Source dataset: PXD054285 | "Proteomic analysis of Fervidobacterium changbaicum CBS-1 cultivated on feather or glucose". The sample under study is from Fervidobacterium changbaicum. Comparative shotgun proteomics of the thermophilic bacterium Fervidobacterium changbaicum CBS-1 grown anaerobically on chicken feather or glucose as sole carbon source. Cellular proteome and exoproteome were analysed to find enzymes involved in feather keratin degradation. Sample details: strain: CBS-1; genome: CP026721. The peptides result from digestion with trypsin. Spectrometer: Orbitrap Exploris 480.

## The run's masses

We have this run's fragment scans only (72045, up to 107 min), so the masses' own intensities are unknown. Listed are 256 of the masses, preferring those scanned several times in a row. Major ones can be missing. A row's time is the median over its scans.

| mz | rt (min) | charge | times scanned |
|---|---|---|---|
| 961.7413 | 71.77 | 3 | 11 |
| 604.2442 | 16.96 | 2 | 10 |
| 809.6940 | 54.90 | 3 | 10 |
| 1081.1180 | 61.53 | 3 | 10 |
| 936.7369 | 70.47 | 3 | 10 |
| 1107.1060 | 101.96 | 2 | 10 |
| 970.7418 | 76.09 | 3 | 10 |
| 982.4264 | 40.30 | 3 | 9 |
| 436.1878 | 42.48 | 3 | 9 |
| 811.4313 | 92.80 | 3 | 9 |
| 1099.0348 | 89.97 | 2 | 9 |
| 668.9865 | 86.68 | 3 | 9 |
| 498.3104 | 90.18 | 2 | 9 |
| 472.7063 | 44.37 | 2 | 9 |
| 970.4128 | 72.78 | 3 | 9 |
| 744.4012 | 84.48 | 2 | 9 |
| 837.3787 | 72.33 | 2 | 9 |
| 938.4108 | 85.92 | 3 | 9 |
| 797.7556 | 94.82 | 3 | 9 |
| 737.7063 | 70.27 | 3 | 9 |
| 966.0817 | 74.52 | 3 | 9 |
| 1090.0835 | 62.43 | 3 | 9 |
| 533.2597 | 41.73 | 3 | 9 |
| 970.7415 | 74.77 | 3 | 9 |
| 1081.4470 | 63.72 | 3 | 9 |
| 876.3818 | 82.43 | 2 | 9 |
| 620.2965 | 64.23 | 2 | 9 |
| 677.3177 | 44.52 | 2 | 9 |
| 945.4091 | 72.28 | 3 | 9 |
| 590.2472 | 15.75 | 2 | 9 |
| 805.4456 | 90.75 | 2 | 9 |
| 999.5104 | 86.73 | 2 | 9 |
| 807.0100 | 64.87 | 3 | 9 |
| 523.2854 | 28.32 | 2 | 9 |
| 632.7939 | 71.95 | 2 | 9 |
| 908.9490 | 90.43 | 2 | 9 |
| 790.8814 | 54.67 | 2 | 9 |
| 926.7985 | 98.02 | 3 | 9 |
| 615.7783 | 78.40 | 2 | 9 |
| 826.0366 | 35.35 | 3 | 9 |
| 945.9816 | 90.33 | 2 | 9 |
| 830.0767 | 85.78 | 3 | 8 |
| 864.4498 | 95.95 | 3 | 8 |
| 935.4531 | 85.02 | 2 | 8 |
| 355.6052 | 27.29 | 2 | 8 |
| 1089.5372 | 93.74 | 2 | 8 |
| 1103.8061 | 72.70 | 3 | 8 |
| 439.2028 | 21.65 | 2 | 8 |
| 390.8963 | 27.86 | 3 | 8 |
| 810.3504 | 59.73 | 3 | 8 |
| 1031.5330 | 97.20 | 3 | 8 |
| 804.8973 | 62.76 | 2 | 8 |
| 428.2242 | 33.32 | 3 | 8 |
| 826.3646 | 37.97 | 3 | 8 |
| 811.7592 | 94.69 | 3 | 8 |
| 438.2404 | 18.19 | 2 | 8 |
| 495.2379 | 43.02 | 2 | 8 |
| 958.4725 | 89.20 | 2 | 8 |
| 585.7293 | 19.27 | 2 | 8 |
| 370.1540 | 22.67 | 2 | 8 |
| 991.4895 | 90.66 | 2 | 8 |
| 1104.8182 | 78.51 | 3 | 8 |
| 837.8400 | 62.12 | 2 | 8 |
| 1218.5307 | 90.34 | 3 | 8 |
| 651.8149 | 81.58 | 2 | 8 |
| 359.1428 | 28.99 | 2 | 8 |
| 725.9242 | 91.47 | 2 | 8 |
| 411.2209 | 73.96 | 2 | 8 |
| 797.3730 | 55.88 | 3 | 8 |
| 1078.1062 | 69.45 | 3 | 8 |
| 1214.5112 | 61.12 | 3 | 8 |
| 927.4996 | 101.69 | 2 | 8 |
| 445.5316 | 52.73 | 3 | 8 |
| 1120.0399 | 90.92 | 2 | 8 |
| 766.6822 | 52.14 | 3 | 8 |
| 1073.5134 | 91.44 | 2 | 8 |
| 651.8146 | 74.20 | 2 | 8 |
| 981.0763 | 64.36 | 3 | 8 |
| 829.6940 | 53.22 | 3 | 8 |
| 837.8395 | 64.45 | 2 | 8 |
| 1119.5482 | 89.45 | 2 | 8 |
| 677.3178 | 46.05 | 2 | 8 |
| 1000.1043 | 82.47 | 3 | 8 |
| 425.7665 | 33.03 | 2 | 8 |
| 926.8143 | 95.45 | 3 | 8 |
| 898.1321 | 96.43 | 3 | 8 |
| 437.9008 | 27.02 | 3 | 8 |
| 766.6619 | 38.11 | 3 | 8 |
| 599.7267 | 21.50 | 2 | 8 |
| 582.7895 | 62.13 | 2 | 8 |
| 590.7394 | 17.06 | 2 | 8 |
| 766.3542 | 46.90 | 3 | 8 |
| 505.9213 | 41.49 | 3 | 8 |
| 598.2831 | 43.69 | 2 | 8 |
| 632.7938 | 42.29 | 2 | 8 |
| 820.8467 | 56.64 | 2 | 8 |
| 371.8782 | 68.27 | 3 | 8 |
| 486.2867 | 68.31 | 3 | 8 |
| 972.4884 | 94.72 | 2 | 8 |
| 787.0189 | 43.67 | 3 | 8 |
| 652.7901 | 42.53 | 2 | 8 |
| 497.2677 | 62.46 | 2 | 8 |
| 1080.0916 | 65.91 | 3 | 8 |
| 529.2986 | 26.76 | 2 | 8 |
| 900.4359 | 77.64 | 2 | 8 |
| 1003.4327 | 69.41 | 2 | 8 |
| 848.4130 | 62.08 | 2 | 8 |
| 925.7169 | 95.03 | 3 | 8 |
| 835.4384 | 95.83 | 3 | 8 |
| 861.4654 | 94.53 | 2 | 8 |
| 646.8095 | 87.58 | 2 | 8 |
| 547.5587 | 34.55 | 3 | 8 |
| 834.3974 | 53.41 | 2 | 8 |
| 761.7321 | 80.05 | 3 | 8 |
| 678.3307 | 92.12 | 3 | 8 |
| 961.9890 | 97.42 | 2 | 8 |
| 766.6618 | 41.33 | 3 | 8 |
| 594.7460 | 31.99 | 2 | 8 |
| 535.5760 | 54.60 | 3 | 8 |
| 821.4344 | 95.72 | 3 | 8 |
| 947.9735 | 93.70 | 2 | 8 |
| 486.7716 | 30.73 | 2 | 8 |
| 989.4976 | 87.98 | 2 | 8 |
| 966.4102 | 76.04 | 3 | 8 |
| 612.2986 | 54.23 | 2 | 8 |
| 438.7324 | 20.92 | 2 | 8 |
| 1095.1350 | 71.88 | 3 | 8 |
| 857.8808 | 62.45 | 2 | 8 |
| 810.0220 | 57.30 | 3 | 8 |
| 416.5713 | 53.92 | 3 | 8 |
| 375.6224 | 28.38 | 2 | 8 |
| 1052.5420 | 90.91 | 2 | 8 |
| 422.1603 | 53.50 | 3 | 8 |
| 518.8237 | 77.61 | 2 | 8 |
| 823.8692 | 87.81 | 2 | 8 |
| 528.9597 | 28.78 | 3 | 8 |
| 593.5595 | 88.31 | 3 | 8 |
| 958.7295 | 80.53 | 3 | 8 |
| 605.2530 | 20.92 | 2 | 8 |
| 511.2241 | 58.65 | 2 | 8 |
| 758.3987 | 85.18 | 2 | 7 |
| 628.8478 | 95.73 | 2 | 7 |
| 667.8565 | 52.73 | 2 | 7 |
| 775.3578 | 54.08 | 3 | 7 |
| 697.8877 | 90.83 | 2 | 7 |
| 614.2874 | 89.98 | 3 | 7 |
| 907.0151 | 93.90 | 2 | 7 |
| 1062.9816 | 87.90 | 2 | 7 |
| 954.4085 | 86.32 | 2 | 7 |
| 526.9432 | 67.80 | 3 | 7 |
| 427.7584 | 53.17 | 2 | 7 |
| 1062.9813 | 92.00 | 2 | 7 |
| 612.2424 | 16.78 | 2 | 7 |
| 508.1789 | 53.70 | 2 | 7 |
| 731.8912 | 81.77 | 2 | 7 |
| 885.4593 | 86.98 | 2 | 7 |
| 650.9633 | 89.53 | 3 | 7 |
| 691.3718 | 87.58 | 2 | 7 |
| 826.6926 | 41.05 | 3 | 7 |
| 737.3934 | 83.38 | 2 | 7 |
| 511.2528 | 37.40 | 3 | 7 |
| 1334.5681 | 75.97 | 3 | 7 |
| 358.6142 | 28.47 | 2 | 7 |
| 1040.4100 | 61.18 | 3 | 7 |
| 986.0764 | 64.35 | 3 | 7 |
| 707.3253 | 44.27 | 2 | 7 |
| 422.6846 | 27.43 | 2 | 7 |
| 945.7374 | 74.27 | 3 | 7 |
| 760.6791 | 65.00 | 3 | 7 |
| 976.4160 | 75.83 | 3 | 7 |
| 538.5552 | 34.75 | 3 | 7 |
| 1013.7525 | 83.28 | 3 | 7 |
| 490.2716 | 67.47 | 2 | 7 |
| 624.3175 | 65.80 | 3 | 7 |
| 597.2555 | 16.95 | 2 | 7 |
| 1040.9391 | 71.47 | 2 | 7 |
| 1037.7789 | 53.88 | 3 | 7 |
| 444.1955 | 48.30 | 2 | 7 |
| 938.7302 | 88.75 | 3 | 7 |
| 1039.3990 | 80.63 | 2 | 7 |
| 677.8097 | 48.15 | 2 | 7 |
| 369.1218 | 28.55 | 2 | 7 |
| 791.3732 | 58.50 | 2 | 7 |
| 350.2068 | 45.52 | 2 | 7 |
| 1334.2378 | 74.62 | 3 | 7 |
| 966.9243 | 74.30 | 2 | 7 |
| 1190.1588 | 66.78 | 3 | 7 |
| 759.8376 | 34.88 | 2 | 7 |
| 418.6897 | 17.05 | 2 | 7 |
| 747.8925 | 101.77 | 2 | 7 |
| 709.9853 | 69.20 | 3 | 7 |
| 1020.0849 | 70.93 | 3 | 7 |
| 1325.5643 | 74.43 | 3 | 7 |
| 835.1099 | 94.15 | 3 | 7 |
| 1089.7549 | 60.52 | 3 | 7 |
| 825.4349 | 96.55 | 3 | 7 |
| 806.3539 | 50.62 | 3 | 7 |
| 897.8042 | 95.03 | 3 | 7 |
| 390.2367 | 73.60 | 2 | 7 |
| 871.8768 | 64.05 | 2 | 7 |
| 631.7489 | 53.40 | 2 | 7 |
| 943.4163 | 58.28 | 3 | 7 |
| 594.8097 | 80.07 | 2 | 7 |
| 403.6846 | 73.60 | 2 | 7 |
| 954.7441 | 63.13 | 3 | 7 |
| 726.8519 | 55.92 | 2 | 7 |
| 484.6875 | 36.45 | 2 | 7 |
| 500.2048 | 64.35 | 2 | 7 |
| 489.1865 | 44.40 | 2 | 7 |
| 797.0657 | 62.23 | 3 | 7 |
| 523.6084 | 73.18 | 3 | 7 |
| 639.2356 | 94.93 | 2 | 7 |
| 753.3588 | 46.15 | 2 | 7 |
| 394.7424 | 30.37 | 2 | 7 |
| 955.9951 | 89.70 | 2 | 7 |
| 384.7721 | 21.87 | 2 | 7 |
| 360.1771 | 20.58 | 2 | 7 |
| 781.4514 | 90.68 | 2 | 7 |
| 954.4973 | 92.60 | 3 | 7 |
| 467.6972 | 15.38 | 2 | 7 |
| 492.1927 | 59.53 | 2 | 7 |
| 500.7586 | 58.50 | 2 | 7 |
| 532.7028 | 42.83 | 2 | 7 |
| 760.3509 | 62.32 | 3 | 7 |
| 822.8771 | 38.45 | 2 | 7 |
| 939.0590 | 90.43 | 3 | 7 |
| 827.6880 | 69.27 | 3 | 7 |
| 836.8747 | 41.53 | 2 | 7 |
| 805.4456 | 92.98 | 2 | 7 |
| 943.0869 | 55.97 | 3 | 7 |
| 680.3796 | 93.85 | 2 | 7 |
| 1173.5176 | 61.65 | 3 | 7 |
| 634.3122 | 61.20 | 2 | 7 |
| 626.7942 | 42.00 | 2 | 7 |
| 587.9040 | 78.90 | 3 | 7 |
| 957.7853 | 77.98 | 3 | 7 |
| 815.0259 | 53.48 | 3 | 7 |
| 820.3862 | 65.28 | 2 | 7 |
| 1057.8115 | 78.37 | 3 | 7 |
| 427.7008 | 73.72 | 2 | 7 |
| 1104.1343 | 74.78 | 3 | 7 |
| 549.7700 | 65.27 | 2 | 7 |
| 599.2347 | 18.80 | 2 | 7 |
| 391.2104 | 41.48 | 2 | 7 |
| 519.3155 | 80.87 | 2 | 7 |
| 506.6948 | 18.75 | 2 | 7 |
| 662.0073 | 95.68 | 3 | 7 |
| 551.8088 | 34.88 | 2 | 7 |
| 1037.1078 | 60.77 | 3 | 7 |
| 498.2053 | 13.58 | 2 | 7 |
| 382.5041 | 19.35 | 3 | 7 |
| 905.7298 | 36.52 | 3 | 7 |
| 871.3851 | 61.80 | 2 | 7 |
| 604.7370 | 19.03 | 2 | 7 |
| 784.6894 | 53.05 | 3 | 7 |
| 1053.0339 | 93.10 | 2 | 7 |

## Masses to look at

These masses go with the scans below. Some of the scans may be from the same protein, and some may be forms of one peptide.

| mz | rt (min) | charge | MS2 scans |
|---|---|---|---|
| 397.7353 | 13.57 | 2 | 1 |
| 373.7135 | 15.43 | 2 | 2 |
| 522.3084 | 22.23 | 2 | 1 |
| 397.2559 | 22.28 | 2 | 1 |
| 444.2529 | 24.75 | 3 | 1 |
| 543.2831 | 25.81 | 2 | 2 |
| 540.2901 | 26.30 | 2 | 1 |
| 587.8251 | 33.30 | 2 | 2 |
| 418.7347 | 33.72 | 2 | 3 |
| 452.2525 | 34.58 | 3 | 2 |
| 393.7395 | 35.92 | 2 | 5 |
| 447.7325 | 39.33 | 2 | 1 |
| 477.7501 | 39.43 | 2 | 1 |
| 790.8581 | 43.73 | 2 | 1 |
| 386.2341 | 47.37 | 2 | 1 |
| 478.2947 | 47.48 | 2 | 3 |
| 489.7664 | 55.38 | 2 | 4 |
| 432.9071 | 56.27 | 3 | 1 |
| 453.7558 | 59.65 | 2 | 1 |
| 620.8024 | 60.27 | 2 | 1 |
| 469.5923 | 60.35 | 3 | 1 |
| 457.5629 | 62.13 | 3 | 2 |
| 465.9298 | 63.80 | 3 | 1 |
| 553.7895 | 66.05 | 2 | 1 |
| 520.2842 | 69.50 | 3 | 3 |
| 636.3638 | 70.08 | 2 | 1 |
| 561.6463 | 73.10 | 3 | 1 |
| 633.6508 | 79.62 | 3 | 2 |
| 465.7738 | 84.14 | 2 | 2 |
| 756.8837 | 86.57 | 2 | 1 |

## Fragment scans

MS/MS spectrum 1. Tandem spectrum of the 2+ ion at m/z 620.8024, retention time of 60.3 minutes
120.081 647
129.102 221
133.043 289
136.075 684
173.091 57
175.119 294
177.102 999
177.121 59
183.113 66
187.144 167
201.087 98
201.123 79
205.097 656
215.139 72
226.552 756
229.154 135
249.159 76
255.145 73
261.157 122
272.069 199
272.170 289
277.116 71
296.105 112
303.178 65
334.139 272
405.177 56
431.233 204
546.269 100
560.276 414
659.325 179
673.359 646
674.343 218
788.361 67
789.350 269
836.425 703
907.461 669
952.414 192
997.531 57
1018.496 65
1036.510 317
Potential peptides:
  GFEAYLEQQR - 99%
Interpreted peaks: 120.081 -> imm(F) | 136.075 -> imm(Y) | 173.091 -> internal EA-CO | 175.119 -> y1 | 177.102 -> a2 | 201.087 -> internal EA | 205.097 -> b2 | 277.116 -> internal FE | 303.178 -> y2 | 334.139 -> b3 | 405.177 -> b4 | 431.233 -> y3 | 560.276 -> y4 | 673.359 -> y5 | 836.425 -> y6 | 907.461 -> y7 | 1018.496 -> y8-H2O | 1036.510 -> y8

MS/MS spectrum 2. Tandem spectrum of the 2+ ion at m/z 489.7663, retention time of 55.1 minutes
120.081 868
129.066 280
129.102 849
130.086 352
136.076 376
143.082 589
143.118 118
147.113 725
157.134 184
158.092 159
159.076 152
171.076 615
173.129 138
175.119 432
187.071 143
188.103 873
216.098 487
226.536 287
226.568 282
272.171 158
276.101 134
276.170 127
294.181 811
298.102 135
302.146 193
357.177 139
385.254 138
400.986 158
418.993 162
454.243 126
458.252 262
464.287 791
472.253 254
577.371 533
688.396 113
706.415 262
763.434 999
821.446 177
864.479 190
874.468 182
Potential peptides:
  NTGEIGLFK - 99%
Interpreted peaks: 120.081 -> imm(F) | 129.102 -> y1-H2O | 130.086 -> y1-NH3 | 147.113 -> y1 | 159.076 -> internal TG | 187.071 -> internal GE | 188.103 -> a2 | 216.098 -> b2 | 276.170 -> y2-H2O | 294.181 -> y2 | 357.177 -> internal GEIG | 464.287 -> y4 | 577.371 -> y5 | 688.396 -> y6-H2O | 706.415 -> y6 | 763.434 -> y7 | 864.479 -> y8

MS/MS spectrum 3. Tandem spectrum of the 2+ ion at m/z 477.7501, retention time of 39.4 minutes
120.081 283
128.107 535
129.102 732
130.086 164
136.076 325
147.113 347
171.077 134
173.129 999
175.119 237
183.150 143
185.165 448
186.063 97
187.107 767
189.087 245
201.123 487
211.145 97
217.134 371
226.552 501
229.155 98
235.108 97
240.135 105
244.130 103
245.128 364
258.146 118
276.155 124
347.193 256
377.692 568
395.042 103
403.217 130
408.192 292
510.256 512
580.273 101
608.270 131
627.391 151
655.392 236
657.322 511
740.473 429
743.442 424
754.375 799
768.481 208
Potential peptides:
  VTPFYAEK - 99%
Interpreted peaks: 120.081 -> imm(F) | 129.102 -> y1-H2O | 130.086 -> y1-NH3 | 136.076 -> imm(Y) | 147.113 -> y1 | 173.129 -> a2 | 201.123 -> b2 | 217.134 -> internal PF-CO | 235.108 -> internal YA | 245.128 -> internal PF | 258.146 -> y2-H2O | 276.155 -> y2 | 347.193 -> y3 | 377.692 -> y6^2+ | 408.192 -> internal PFY | 510.256 -> y4 | 608.270 -> internal PFYAE | 657.322 -> y5 | 754.375 -> y6

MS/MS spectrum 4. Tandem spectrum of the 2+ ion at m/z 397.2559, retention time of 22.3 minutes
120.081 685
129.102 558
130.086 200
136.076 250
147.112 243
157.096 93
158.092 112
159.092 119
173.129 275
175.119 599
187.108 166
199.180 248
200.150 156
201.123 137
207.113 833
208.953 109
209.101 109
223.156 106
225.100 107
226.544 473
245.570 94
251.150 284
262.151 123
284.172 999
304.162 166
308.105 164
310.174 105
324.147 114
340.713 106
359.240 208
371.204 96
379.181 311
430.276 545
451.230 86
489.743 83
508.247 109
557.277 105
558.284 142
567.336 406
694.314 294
Potential peptides:
  LLHAALR - 99%
Interpreted peaks: 158.092 -> y1-NH3 | 175.119 -> y1 | 199.180 -> a2 | 284.172 -> y5^2+ | 340.713 -> y6^2+ | 359.240 -> y3 | 430.276 -> y4 | 567.336 -> y5

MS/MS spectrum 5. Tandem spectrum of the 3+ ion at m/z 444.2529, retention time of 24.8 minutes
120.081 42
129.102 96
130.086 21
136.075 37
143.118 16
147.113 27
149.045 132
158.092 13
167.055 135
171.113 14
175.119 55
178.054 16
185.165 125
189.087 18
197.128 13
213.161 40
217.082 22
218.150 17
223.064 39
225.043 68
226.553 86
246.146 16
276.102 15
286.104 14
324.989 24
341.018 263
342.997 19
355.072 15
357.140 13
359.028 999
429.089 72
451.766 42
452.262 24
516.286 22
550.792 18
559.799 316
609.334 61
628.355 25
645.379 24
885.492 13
Potential peptides:
  IVSESAVSAGVRR - 98%
Interpreted peaks: 158.092 -> y1-NH3 | 175.119 -> y1 | 185.165 -> a2 | 213.161 -> b2 | 451.766 -> y9^2+ | 516.286 -> y10^2+ | 550.792 -> y11-H2O^2+ | 559.799 -> y11^2+ | 609.334 -> y12^2+ | 628.355 -> y6-NH3 | 645.379 -> y6 | 885.492 -> y9-NH3

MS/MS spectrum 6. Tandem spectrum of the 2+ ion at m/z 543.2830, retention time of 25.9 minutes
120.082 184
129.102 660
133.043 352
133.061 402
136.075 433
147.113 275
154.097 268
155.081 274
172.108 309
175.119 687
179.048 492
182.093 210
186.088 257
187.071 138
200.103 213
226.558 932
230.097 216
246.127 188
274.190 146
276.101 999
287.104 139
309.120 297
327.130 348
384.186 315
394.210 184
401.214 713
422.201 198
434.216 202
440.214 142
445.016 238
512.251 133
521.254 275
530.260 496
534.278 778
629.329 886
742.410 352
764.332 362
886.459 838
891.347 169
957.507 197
Potential peptides:
  QAGSLVEPER - 99%
Interpreted peaks: 172.108 -> a2 | 175.119 -> y1 | 182.093 -> b2-H2O | 200.103 -> b2 | 327.130 -> b4-NH3 | 384.186 -> y3-NH3 | 401.214 -> y3 | 440.214 -> b5-NH3 | 512.251 -> y4-H2O | 530.260 -> y4 | 534.278 -> prec-H2O^2+ | 629.329 -> y5 | 742.410 -> y6 | 886.459 -> y8 | 957.507 -> y9

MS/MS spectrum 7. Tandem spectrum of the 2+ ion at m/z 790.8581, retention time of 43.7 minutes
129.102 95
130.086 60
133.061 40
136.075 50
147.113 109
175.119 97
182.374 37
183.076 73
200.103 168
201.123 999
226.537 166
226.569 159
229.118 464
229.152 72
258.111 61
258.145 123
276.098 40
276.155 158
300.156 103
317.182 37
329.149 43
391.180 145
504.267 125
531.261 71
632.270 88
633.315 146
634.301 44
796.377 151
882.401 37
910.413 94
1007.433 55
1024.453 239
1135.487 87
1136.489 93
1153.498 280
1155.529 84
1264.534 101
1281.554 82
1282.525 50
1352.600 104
Potential peptides:
  DIAQENNYELDEK - 99%
Interpreted peaks: 129.102 -> y1-H2O | 130.086 -> y1-NH3 | 136.075 -> imm(Y) | 147.113 -> y1 | 200.103 -> internal AQ | 201.123 -> a2 | 229.118 -> b2 | 258.145 -> y2-H2O | 276.155 -> y2 | 300.156 -> b3 | 391.180 -> y3 | 504.267 -> y4 | 632.270 -> y10-H2O^2+ | 633.315 -> y5 | 796.377 -> y6 | 910.413 -> y7 | 1007.433 -> y8-NH3 | 1024.453 -> y8 | 1135.487 -> y9-H2O | 1136.489 -> y9-NH3 | 1153.498 -> y9 | 1264.534 -> y10-NH3 | 1281.554 -> y10 | 1352.600 -> y11

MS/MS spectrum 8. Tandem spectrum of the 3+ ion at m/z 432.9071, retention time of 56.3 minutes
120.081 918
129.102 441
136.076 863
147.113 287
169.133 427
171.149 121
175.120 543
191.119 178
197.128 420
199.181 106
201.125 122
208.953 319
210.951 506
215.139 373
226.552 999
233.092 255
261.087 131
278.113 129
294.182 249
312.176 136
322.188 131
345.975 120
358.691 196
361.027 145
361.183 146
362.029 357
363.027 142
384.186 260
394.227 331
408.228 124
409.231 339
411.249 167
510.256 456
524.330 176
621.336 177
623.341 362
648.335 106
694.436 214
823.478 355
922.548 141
Potential peptides:
  YNPVEGIIVHR - 99%
Interpreted peaks: 136.076 -> imm(Y) | 175.120 -> y1 | 261.087 -> b2-NH3 | 278.113 -> b2 | 312.176 -> y2 | 411.249 -> y3 | 524.330 -> y4 | 694.436 -> y6 | 823.478 -> y7 | 922.548 -> y8

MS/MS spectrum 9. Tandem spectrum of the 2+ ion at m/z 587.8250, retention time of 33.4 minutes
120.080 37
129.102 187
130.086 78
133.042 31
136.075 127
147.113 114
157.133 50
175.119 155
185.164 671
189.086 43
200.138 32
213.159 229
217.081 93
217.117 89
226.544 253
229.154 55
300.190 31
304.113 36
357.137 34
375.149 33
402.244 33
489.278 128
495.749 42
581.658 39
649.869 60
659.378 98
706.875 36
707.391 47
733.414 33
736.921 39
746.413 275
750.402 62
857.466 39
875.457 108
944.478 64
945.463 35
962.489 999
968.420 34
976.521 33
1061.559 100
Relative to scan 5, this peptide measures about 156.10 Da lighter. The peaks in common include that scan's b2 and y1. Moved by the same mass: scan 5's y6 to 489.278 (y5 here).
Potential peptides:
  IVSESAVSAGVR - 99%
Interpreted peaks: 175.119 -> y1 | 185.164 -> a2 | 189.086 -> internal SE-CO | 213.159 -> b2 | 217.081 -> internal SE | 300.190 -> b3 | 304.113 -> internal SES | 375.149 -> internal SESA | 402.244 -> y4 | 489.278 -> y5 | 659.378 -> y7 | 746.413 -> y8 | 875.457 -> y9 | 944.478 -> y10-H2O | 945.463 -> y10-NH3 | 962.489 -> y10 | 1061.559 -> y11

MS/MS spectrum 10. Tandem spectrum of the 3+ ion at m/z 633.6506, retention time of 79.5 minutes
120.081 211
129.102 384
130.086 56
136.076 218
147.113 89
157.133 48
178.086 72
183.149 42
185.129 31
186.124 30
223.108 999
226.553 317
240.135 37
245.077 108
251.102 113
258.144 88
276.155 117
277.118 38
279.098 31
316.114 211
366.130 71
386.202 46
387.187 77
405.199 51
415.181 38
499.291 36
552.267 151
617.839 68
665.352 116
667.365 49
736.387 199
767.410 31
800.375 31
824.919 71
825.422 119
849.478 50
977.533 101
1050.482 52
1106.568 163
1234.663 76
Potential peptides:
  SYDEAVKEGAIALFEEK - 99%
Interpreted peaks: 120.081 -> imm(F) | 129.102 -> y1-H2O | 130.086 -> y1-NH3 | 136.076 -> imm(Y) | 147.113 -> y1 | 157.133 -> internal AI-CO | 185.129 -> internal AI | 223.108 -> a2 | 245.077 -> internal DE | 251.102 -> b2 | 258.144 -> y2-H2O | 276.155 -> y2 | 277.118 -> internal FE | 279.098 -> internal YD | 316.114 -> internal DEA | 366.130 -> b3 | 386.202 -> internal KEGA | 387.187 -> y3-H2O | 405.199 -> y3 | 415.181 -> internal DEAV | 552.267 -> y4 | 617.839 -> y11^2+ | 665.352 -> y5 | 667.365 -> y12^2+ | 736.387 -> y6 | 767.410 -> y14^2+ | 824.919 -> y15^2+ | 825.422 -> y15^2+ isotope | 849.478 -> y7 | 977.533 -> y9 | 1050.482 -> b10 | 1106.568 -> y10 | 1234.663 -> y11

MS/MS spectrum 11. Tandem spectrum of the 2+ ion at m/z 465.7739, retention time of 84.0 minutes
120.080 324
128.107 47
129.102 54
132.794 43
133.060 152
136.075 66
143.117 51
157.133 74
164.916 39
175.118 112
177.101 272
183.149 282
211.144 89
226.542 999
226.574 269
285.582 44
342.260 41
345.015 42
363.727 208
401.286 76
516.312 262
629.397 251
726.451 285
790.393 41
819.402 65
Potential peptides:
  GFPIDILR - 99%
Interpreted peaks: 120.080 -> imm(F) | 175.118 -> y1 | 177.101 -> a2 | 183.149 -> internal PI-CO | 211.144 -> internal PI | 363.727 -> y6^2+ | 401.286 -> y3 | 516.312 -> y4 | 629.397 -> y5 | 726.451 -> y6

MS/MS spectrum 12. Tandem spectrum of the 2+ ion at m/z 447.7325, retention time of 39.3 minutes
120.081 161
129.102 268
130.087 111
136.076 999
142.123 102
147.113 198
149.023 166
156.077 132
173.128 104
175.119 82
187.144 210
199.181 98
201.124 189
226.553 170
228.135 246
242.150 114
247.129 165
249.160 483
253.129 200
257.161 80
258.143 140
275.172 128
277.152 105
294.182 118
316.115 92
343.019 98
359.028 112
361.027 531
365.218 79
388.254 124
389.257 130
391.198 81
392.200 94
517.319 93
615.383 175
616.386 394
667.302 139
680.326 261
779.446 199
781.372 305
Potential peptides:
  ITAEDAFK - 99%
Interpreted peaks: 120.081 -> imm(F) | 129.102 -> y1-H2O | 130.087 -> y1-NH3 | 147.113 -> y1 | 187.144 -> a2 | 277.152 -> y2-NH3 | 294.182 -> y2 | 316.115 -> internal AED | 365.218 -> y3 | 680.326 -> y6 | 781.372 -> y7

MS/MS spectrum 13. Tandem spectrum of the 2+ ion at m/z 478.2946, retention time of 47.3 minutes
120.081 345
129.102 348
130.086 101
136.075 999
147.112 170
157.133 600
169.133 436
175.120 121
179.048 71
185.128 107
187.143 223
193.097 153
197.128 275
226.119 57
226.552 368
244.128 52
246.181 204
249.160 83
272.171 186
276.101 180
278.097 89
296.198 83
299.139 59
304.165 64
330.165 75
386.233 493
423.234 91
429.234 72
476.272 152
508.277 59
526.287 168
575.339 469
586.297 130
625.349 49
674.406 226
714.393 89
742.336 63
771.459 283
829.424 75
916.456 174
Potential peptides:
  AIPVVTEVK - 99%
Interpreted peaks: 129.102 -> y1-H2O | 130.086 -> y1-NH3 | 147.112 -> y1 | 157.133 -> a2 | 185.128 -> b2 | 246.181 -> y2 | 296.198 -> internal PVV | 330.165 -> internal VTE | 386.233 -> y7^2+ | 429.234 -> internal VVTE | 476.272 -> y4 | 526.287 -> internal PVVTE | 575.339 -> y5 | 625.349 -> internal PVVTEV | 674.406 -> y6 | 771.459 -> y7

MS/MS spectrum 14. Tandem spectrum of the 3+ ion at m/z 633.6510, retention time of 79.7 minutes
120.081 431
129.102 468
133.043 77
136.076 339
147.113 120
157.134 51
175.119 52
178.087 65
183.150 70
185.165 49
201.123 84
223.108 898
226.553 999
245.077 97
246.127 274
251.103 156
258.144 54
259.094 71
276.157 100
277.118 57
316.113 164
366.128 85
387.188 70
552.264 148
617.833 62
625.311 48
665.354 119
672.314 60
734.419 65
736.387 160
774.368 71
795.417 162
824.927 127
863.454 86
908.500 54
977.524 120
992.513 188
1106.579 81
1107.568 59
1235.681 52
The same precursor as scan 10 and at about the same time. Recurring here: that scan's y2, y4, y5, y6, y9, y10, y11^2+ and y15^2+.
Potential peptides:
  SYDEAVKEGAIALFEEK - 99%
Interpreted peaks: 120.081 -> imm(F) | 129.102 -> y1-H2O | 136.076 -> imm(Y) | 147.113 -> y1 | 223.108 -> a2 | 245.077 -> internal DE | 251.103 -> b2 | 258.144 -> y2-H2O | 259.094 -> internal EE | 276.157 -> y2 | 277.118 -> internal FE | 316.113 -> internal DEA | 366.128 -> b3 | 387.188 -> y3-H2O | 552.264 -> y4 | 617.833 -> y11^2+ | 665.354 -> y5 | 736.387 -> y6 | 824.927 -> y15^2+ | 977.524 -> y9 | 1106.579 -> y10

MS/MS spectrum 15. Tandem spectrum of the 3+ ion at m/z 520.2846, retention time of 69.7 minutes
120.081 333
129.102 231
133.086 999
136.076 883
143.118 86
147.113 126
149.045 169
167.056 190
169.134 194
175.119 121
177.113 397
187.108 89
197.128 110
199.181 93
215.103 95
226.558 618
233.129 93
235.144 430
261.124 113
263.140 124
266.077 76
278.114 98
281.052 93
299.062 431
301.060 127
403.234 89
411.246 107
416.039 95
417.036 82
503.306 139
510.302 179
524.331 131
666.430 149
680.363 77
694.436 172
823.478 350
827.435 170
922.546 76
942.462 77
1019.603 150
Relative to scan 8, the neutral mass is about 262.13 Da heavier. Recurring here: that scan's y1, y3, y4, y6, y7 and y8.
Potential peptides:
  YVYNPVEGIIVHR - 99%
Interpreted peaks: 136.076 -> imm(Y) | 175.119 -> y1 | 235.144 -> a2 | 263.140 -> b2 | 403.234 -> y7-H2O^2+ | 411.246 -> y3 | 510.302 -> y9^2+ | 524.331 -> y4 | 694.436 -> y6 | 823.478 -> y7 | 922.546 -> y8 | 1019.603 -> y9

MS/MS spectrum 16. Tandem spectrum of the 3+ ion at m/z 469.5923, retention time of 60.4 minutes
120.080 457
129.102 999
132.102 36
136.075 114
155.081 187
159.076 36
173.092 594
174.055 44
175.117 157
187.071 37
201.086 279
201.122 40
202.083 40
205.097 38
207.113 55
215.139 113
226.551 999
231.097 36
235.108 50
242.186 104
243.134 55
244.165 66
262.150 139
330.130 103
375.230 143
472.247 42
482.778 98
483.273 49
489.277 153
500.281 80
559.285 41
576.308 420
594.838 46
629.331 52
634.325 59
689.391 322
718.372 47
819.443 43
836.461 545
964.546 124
Potential peptides:
  AEELKFISNLSR - 99%
Interpreted peaks: 120.080 -> imm(F) | 173.092 -> a2 | 175.117 -> y1 | 201.086 -> b2 | 201.122 -> internal IS | 202.083 -> internal SN | 215.139 -> internal EL-CO | 242.186 -> internal LK | 243.134 -> internal EL | 262.150 -> y2 | 330.130 -> b3 | 375.230 -> y3 | 472.247 -> y4-NH3 | 482.778 -> y8^2+ | 489.277 -> y4 | 559.285 -> y5-NH3 | 576.308 -> y5 | 594.838 -> y10-H2O^2+ | 689.391 -> y6 | 718.372 -> b6 | 819.443 -> y7-NH3 | 836.461 -> y7 | 964.546 -> y8

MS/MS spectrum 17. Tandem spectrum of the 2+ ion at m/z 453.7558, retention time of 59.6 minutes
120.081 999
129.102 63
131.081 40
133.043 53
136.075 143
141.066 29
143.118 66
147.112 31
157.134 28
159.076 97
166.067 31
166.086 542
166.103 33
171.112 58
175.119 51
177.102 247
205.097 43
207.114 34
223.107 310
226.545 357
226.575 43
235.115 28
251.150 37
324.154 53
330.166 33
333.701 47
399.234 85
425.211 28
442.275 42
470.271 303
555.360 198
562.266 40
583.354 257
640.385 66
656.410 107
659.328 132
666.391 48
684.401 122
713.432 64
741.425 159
Potential peptides:
  RIEAITGF - 98%
Interpreted peaks: 120.081 -> imm(F) | 131.081 -> internal TG-CO | 141.066 -> internal TG-H2O | 159.076 -> internal TG | 166.086 -> y1 | 205.097 -> y2-H2O | 223.107 -> y2 | 324.154 -> y3 | 333.701 -> b6-H2O^2+ | 399.234 -> b3 | 442.275 -> a4 | 470.271 -> b4 | 555.360 -> a5 | 583.354 -> b5 | 656.410 -> a6 | 666.391 -> b6-H2O | 684.401 -> b6 | 713.432 -> a7 | 741.425 -> b7

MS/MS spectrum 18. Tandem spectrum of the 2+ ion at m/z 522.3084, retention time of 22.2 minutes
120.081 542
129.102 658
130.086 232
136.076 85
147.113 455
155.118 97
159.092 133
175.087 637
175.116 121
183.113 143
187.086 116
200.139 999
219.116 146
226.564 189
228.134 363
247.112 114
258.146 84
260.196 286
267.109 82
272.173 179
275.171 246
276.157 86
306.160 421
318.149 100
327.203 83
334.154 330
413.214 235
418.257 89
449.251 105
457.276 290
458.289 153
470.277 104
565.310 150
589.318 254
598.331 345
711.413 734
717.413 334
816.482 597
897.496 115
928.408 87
Potential peptides:
  NIVKAEELK - 99%
Interpreted peaks: 129.102 -> y1-H2O | 130.086 -> y1-NH3 | 147.113 -> y1 | 200.139 -> a2 | 228.134 -> b2 | 260.196 -> y2 | 327.203 -> b3 | 449.251 -> b8^2+ | 589.318 -> y5 | 717.413 -> y6 | 816.482 -> y7 | 897.496 -> b8

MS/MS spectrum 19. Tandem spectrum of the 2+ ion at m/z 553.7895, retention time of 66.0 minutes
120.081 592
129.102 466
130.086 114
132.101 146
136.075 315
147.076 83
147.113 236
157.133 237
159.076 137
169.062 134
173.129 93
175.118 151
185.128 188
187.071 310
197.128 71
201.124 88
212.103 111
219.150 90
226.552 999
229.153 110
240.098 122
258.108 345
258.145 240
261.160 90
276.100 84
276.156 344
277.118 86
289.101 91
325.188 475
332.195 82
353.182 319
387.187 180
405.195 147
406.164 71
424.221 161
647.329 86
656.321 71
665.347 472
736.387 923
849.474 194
Relative to scan 10, the neutral mass is about 792.37 Da lighter. Shared peaks include scan 10's y1, y2, y3, y5, y6 and y7. Shifted by that mass: that scan's b10 to 258.108 (b3 here).
Potential peptides:
  EGAIALFEEK - 99%
Interpreted peaks: 120.081 -> imm(F) | 129.102 -> y1-H2O | 130.086 -> y1-NH3 | 147.113 -> y1 | 157.133 -> internal AI-CO | 159.076 -> a2 | 169.062 -> b2-H2O | 185.128 -> internal AI | 187.071 -> b2 | 240.098 -> b3-H2O | 258.108 -> b3 | 258.145 -> y2-H2O | 261.160 -> internal LF | 276.156 -> y2 | 277.118 -> internal FE | 332.195 -> internal ALF | 353.182 -> b4-H2O | 387.187 -> y3-H2O | 405.195 -> y3 | 406.164 -> internal FEE | 424.221 -> b5-H2O | 665.347 -> y5 | 736.387 -> y6 | 849.474 -> y7

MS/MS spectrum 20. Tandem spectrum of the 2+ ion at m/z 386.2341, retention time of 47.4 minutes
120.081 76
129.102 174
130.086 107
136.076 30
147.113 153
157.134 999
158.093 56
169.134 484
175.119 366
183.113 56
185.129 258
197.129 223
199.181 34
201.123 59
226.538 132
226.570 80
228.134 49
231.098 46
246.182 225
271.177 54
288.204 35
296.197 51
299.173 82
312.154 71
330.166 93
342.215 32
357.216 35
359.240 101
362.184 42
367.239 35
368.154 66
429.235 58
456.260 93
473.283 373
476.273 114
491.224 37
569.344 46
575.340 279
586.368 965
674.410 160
Against scan 13, the neutral mass is about 184.12 Da lighter. Recurring here: scan 13's y1, y2, y4, y5 and y6.
Potential peptides:
  PVVTEVK - 98%
Interpreted peaks: 129.102 -> y1-H2O | 130.086 -> y1-NH3 | 147.113 -> y1 | 169.134 -> a2 | 197.129 -> b2 | 246.182 -> y2 | 296.197 -> b3 | 312.154 -> internal VTE-H2O | 330.166 -> internal VTE | 357.216 -> y3-H2O | 429.235 -> internal VVTE | 476.273 -> y4 | 575.340 -> y5 | 674.410 -> y6

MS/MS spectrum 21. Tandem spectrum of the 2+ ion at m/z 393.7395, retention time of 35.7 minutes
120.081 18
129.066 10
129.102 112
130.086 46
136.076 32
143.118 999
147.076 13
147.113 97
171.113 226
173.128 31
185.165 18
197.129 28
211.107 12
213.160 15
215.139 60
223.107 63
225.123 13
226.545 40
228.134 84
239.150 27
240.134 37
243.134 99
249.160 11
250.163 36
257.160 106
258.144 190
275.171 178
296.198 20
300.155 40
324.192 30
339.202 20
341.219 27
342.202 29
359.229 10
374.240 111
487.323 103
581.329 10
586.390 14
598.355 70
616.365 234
Potential peptides:
  GLELVQK - 99%
Interpreted peaks: 129.102 -> y1-H2O | 130.086 -> y1-NH3 | 143.118 -> a2 | 147.113 -> y1 | 171.113 -> b2 | 185.165 -> internal LV-CO | 213.160 -> internal LV | 215.139 -> internal LE-CO | 225.123 -> internal LE-H2O | 228.134 -> internal VQ | 243.134 -> internal LE | 257.160 -> y2-H2O | 258.144 -> y2-NH3 | 275.171 -> y2 | 300.155 -> b3 | 324.192 -> internal ELV-H2O | 341.219 -> internal LVQ | 342.202 -> internal ELV | 374.240 -> y3 | 487.323 -> y4 | 598.355 -> y5-H2O | 616.365 -> y5

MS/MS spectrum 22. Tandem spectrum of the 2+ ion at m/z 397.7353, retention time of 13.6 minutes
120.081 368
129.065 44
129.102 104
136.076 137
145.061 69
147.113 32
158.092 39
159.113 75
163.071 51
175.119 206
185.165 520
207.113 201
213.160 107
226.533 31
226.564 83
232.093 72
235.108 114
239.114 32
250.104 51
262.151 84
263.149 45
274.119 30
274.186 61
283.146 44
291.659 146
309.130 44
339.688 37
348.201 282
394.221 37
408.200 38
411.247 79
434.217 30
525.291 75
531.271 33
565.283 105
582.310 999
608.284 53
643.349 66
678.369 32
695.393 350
Potential peptides:
  VLGNHVR - 99%
Interpreted peaks: 158.092 -> y1-NH3 | 175.119 -> y1 | 185.165 -> a2 | 213.160 -> b2 | 263.149 -> y4^2+ | 274.186 -> y2 | 283.146 -> y5-NH3^2+ | 291.659 -> y5^2+ | 309.130 -> internal GNH | 339.688 -> y6-NH3^2+ | 348.201 -> y6^2+ | 394.221 -> y3-NH3 | 408.200 -> internal GNHV | 411.247 -> y3 | 525.291 -> y4 | 565.283 -> y5-NH3 | 582.310 -> y5 | 678.369 -> y6-NH3 | 695.393 -> y6

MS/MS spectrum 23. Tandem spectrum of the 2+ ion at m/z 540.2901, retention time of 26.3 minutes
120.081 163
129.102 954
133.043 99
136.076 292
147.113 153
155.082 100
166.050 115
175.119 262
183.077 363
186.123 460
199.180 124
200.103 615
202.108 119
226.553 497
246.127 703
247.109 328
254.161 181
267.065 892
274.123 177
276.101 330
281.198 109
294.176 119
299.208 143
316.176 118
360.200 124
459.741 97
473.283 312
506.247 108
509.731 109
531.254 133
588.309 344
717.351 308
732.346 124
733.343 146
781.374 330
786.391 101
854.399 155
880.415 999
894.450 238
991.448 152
Against scan 12, the neutral mass is about 185.12 Da heavier. The peaks in common include that scan's y1, y2 and y7.
Potential peptides:
  GKITAEDAFK - 90%
Interpreted peaks: 120.081 -> imm(F) | 129.102 -> y1-H2O | 147.113 -> y1 | 186.123 -> b2 | 281.198 -> b3-H2O | 294.176 -> y2 | 299.208 -> b3 | 781.374 -> y7 | 786.391 -> b8 | 894.450 -> y8

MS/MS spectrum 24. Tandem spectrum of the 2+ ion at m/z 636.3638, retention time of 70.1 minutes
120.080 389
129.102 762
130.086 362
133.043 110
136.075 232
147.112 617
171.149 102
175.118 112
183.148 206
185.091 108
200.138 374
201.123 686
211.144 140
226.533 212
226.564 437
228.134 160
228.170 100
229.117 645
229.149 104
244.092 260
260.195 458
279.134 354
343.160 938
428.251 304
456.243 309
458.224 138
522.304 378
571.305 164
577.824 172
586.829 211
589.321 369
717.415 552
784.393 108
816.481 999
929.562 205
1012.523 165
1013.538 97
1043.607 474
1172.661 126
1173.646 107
Against scan 18, this peptide measures about 228.11 Da heavier. Shared peaks include that scan's y1, y2, y5, y6 and y7. Moved by the same mass: that scan's b2 to 456.243 (b4 here).
Potential peptides:
  VENIVKAEELK - 99%
Interpreted peaks: 129.102 -> y1-H2O | 130.086 -> y1-NH3 | 147.112 -> y1 | 200.138 -> internal KA | 201.123 -> a2 | 228.134 -> internal NI | 228.170 -> internal VK | 229.117 -> b2 | 244.092 -> internal EN | 260.195 -> y2 | 343.160 -> b3 | 428.251 -> a4 | 456.243 -> b4 | 458.224 -> internal KAEE | 522.304 -> y9^2+ | 571.305 -> y5-H2O | 577.824 -> y10-H2O^2+ | 586.829 -> y10^2+ | 589.321 -> y5 | 717.415 -> y6 | 816.481 -> y7 | 929.562 -> y8 | 1012.523 -> b9 | 1043.607 -> y9 | 1172.661 -> y10

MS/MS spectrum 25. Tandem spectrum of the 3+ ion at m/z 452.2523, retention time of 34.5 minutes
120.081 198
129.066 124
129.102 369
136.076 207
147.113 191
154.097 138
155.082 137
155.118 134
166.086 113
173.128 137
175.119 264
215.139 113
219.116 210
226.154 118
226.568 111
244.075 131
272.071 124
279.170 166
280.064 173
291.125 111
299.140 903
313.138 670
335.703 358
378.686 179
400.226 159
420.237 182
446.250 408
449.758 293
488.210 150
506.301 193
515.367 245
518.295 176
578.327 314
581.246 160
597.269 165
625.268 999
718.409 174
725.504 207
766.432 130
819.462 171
Potential peptides:
  QAGSLVEPERLR - 99%
Interpreted peaks: 175.119 -> y1 | 335.703 -> y5^2+ | 400.226 -> y6^2+ | 446.250 -> prec-H2O^3+ | 449.758 -> y7^2+ | 506.301 -> y8^2+ | 578.327 -> y10^2+

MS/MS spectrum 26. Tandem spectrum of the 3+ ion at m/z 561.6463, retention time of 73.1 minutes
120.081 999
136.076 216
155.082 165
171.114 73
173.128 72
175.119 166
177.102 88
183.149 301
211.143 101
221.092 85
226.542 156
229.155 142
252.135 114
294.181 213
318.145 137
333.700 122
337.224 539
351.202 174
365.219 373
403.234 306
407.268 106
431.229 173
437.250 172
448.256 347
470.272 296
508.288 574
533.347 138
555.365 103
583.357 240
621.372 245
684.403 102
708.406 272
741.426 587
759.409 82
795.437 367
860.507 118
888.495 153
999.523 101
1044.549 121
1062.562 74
Relative to scan 17, this peptide measures about 776.42 Da heavier. The peaks in common include scan 17's b4, b5, b6 and b7. Moved by the same mass: that scan's y2 to 999.523 (y9 here).
Potential peptides:
  RIEAITGFSSLAYVR - 99%
Interpreted peaks: 120.081 -> imm(F) | 136.076 -> imm(Y) | 175.119 -> y1 | 333.700 -> b6-H2O^2+ | 437.250 -> y3 | 470.272 -> b4 | 508.288 -> y4 | 555.365 -> a5 | 583.357 -> b5 | 621.372 -> y5 | 684.403 -> b6 | 708.406 -> y6 | 741.426 -> b7 | 795.437 -> y7 | 888.495 -> b8 | 999.523 -> y9 | 1044.549 -> b10-H2O | 1062.562 -> b10

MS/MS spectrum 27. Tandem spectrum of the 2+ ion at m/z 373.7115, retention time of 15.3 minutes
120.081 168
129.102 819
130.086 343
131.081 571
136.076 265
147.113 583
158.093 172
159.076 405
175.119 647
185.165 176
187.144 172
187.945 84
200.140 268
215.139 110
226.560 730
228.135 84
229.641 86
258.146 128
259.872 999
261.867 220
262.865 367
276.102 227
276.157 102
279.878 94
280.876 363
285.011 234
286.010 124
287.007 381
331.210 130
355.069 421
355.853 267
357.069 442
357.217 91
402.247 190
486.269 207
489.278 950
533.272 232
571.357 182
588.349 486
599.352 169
Compared with scan 9, the neutral mass is about 428.23 Da lighter. The peaks in common include scan 9's y1, y4 and y5.
Potential peptides:
  SAVSAGVR - 99%
Interpreted peaks: 131.081 -> a2 | 158.093 -> y1-NH3 | 159.076 -> b2 | 175.119 -> y1 | 228.135 -> internal AGV | 258.146 -> b3 | 331.210 -> y3 | 402.247 -> y4 | 489.278 -> y5 | 588.349 -> y6

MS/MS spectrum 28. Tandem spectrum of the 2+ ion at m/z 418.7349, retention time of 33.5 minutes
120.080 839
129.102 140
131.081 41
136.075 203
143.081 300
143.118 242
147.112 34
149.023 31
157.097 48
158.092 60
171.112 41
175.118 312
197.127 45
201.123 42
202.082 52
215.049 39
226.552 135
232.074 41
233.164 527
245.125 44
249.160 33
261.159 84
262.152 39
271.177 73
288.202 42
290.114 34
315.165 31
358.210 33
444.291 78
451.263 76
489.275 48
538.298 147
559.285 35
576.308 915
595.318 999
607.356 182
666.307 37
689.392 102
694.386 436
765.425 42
Against scan 16, this peptide measures about 570.30 Da lighter. Recurring here: scan 16's y1, y2, y4, y5 and y6.
Potential peptides:
  FISNLSR - 99%
Interpreted peaks: 120.080 -> imm(F) | 158.092 -> y1-NH3 | 175.118 -> y1 | 201.123 -> internal IS | 202.082 -> internal SN | 233.164 -> a2 | 245.125 -> y2-NH3 | 261.159 -> b2 | 262.152 -> y2 | 315.165 -> internal ISN | 358.210 -> y3-NH3 | 489.275 -> y4 | 559.285 -> y5-NH3 | 576.308 -> y5 | 689.392 -> y6

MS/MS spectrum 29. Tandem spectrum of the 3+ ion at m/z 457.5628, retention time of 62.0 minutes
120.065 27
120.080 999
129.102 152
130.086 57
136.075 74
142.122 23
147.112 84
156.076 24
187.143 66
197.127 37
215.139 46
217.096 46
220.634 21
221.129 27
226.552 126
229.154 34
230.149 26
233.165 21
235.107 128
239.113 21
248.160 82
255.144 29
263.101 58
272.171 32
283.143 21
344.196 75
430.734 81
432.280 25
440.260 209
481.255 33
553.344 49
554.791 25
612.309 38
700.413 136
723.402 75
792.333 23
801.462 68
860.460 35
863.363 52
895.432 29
Potential peptides:
  FDFTHYQALTK - 99%
Interpreted peaks: 120.080 -> imm(F) | 129.102 -> y1-H2O | 130.086 -> y1-NH3 | 136.075 -> imm(Y) | 147.112 -> y1 | 230.149 -> y2-H2O | 235.107 -> a2 | 239.113 -> internal TH | 248.160 -> y2 | 263.101 -> b2 | 430.734 -> y7^2+ | 432.280 -> y4 | 481.255 -> y8^2+ | 554.791 -> y9^2+ | 612.309 -> y10^2+ | 723.402 -> y6 | 860.460 -> y7
Looks chimeric with: ITFLPAPR (2+), giving 215.139 -> b2 | 272.171 -> y2 | 440.260 -> y4 | 553.344 -> y5 | 700.413 -> y6 | 801.462 -> y7

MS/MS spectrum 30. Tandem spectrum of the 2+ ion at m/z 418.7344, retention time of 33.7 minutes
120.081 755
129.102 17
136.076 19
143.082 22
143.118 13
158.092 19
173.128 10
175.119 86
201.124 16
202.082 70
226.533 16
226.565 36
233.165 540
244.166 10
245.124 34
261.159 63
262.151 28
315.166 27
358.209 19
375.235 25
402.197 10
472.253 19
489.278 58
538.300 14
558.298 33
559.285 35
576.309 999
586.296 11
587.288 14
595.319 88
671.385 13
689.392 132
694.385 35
Same precursor as scan 28 and at about the same time. Shared peaks include scan 28's b2, y1, y2, y4, y5 and y6.
Potential peptides:
  FISNLSR - 99%
Interpreted peaks: 120.081 -> imm(F) | 158.092 -> y1-NH3 | 173.128 -> internal IS-CO | 175.119 -> y1 | 201.124 -> internal IS | 202.082 -> internal SN | 233.165 -> a2 | 245.124 -> y2-NH3 | 261.159 -> b2 | 262.151 -> y2 | 315.166 -> internal ISN | 358.209 -> y3-NH3 | 375.235 -> y3 | 402.197 -> internal SNLS | 472.253 -> y4-NH3 | 489.278 -> y4 | 559.285 -> y5-NH3 | 576.309 -> y5 | 671.385 -> y6-H2O | 689.392 -> y6

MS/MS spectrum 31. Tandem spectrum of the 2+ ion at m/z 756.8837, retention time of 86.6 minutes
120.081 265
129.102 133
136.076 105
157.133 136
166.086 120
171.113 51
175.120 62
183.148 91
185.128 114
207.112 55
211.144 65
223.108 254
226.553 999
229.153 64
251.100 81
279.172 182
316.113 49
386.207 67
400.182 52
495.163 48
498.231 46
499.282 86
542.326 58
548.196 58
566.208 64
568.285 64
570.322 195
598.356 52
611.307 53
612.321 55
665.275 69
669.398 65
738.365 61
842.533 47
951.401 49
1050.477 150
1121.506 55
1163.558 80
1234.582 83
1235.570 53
Compared with scan 10, this peptide measures about 386.18 Da lighter. Shared peaks include that scan's b2 and b10. Moved by the same mass: scan 10's y4 to 166.086 (y1 here), y5 to 279.172 (y2 here).
Potential peptides:
  SYDEAVKEGAIALF - 99%
Interpreted peaks: 120.081 -> imm(F) | 136.076 -> imm(Y) | 166.086 -> y1 | 223.108 -> a2 | 251.100 -> b2 | 279.172 -> y2 | 316.113 -> internal DEA | 495.163 -> b4 | 548.196 -> b5-H2O | 566.208 -> b5 | 665.275 -> b6 | 1050.477 -> b10 | 1163.558 -> b11 | 1234.582 -> b12

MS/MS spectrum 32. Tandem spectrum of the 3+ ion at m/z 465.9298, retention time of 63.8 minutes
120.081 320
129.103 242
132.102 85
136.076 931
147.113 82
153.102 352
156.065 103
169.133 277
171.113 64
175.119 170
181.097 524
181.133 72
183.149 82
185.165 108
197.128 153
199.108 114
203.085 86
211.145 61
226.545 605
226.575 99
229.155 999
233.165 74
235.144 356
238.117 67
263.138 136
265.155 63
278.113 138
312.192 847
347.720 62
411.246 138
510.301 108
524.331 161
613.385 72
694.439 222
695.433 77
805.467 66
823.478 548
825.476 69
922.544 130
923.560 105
Against scan 8, the neutral mass is about 99.07 Da heavier. The peaks in common include scan 8's y1, y3, y4, y6, y7 and y8.
Potential peptides:
  VYNPVEGIIVHR - 99%
Interpreted peaks: 136.076 -> imm(Y) | 175.119 -> y1 | 235.144 -> a2 | 263.138 -> b2 | 347.720 -> y6^2+ | 411.246 -> y3 | 510.301 -> y9^2+ | 524.331 -> y4 | 694.439 -> y6 | 805.467 -> y7-H2O | 823.478 -> y7 | 922.544 -> y8

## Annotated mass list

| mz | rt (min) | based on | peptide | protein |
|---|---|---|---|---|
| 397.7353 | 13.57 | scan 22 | VLGNHVR | alaS |
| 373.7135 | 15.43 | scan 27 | SAVSAGVR | alaS |
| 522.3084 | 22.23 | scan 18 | NIVKAEELK | alaS |
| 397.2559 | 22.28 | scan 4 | LLHAALR | alaS |
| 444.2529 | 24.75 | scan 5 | IVSESAVSAGVRR | alaS |
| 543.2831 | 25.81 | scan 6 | QAGSLVEPER | alaS |
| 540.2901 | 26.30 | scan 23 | GKITAEDAFK | alaS |
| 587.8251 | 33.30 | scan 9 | IVSESAVSAGVR | alaS |
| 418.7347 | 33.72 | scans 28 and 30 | FISNLSR | alaS |
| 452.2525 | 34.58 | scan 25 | QAGSLVEPERLR | alaS |
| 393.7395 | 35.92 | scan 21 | GLELVQK | alaS |
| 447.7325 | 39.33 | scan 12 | ITAEDAFK | alaS |
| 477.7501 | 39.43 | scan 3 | VTPFYAEK | alaS |
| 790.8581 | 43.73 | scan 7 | DIAQENNYELDEK | alaS |
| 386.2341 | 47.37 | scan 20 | PVVTEVK | alaS |
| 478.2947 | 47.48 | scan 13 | AIPVVTEVK | alaS |
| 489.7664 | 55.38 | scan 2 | NTGEIGLFK | alaS |
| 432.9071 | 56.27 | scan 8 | YNPVEGIIVHR | alaS |
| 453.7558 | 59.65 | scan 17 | RIEAITGF | alaS |
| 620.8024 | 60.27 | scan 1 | GFEAYLEQQR | alaS |
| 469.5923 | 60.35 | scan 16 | AEELKFISNLSR | alaS |
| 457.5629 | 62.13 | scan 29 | FDFTHYQALTK | alaS |
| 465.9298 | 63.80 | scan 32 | VYNPVEGIIVHR | alaS |
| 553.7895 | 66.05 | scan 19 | EGAIALFEEK | alaS |
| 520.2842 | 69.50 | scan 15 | YVYNPVEGIIVHR | alaS |
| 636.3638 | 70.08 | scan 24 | VENIVKAEELK | alaS |
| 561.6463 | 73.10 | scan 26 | RIEAITGFSSLAYVR | alaS |
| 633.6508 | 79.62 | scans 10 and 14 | SYDEAVKEGAIALFEEK | alaS |
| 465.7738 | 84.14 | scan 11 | GFPIDILR | alaS |
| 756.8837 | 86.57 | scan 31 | SYDEAVKEGAIALF | alaS |

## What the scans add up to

- Scans 1, 2, 3, 4, 5, 6, 7, 8, 9, 10, 11, 12, 13, 14, 15, 16, 17, 18, 19, 20, 21, 22, 23, 24, 25, 26, 27, 28, 29, 30, 31 and 32: 30 peptides of Alanine--tRNA ligase (alaS, A0AAE5XBR6). These scans cover residues 349-373, 379-388, 394-424, 490-497, 518-530, 563-569, 571-600, 617-642 and 667-702 of its 867 residues.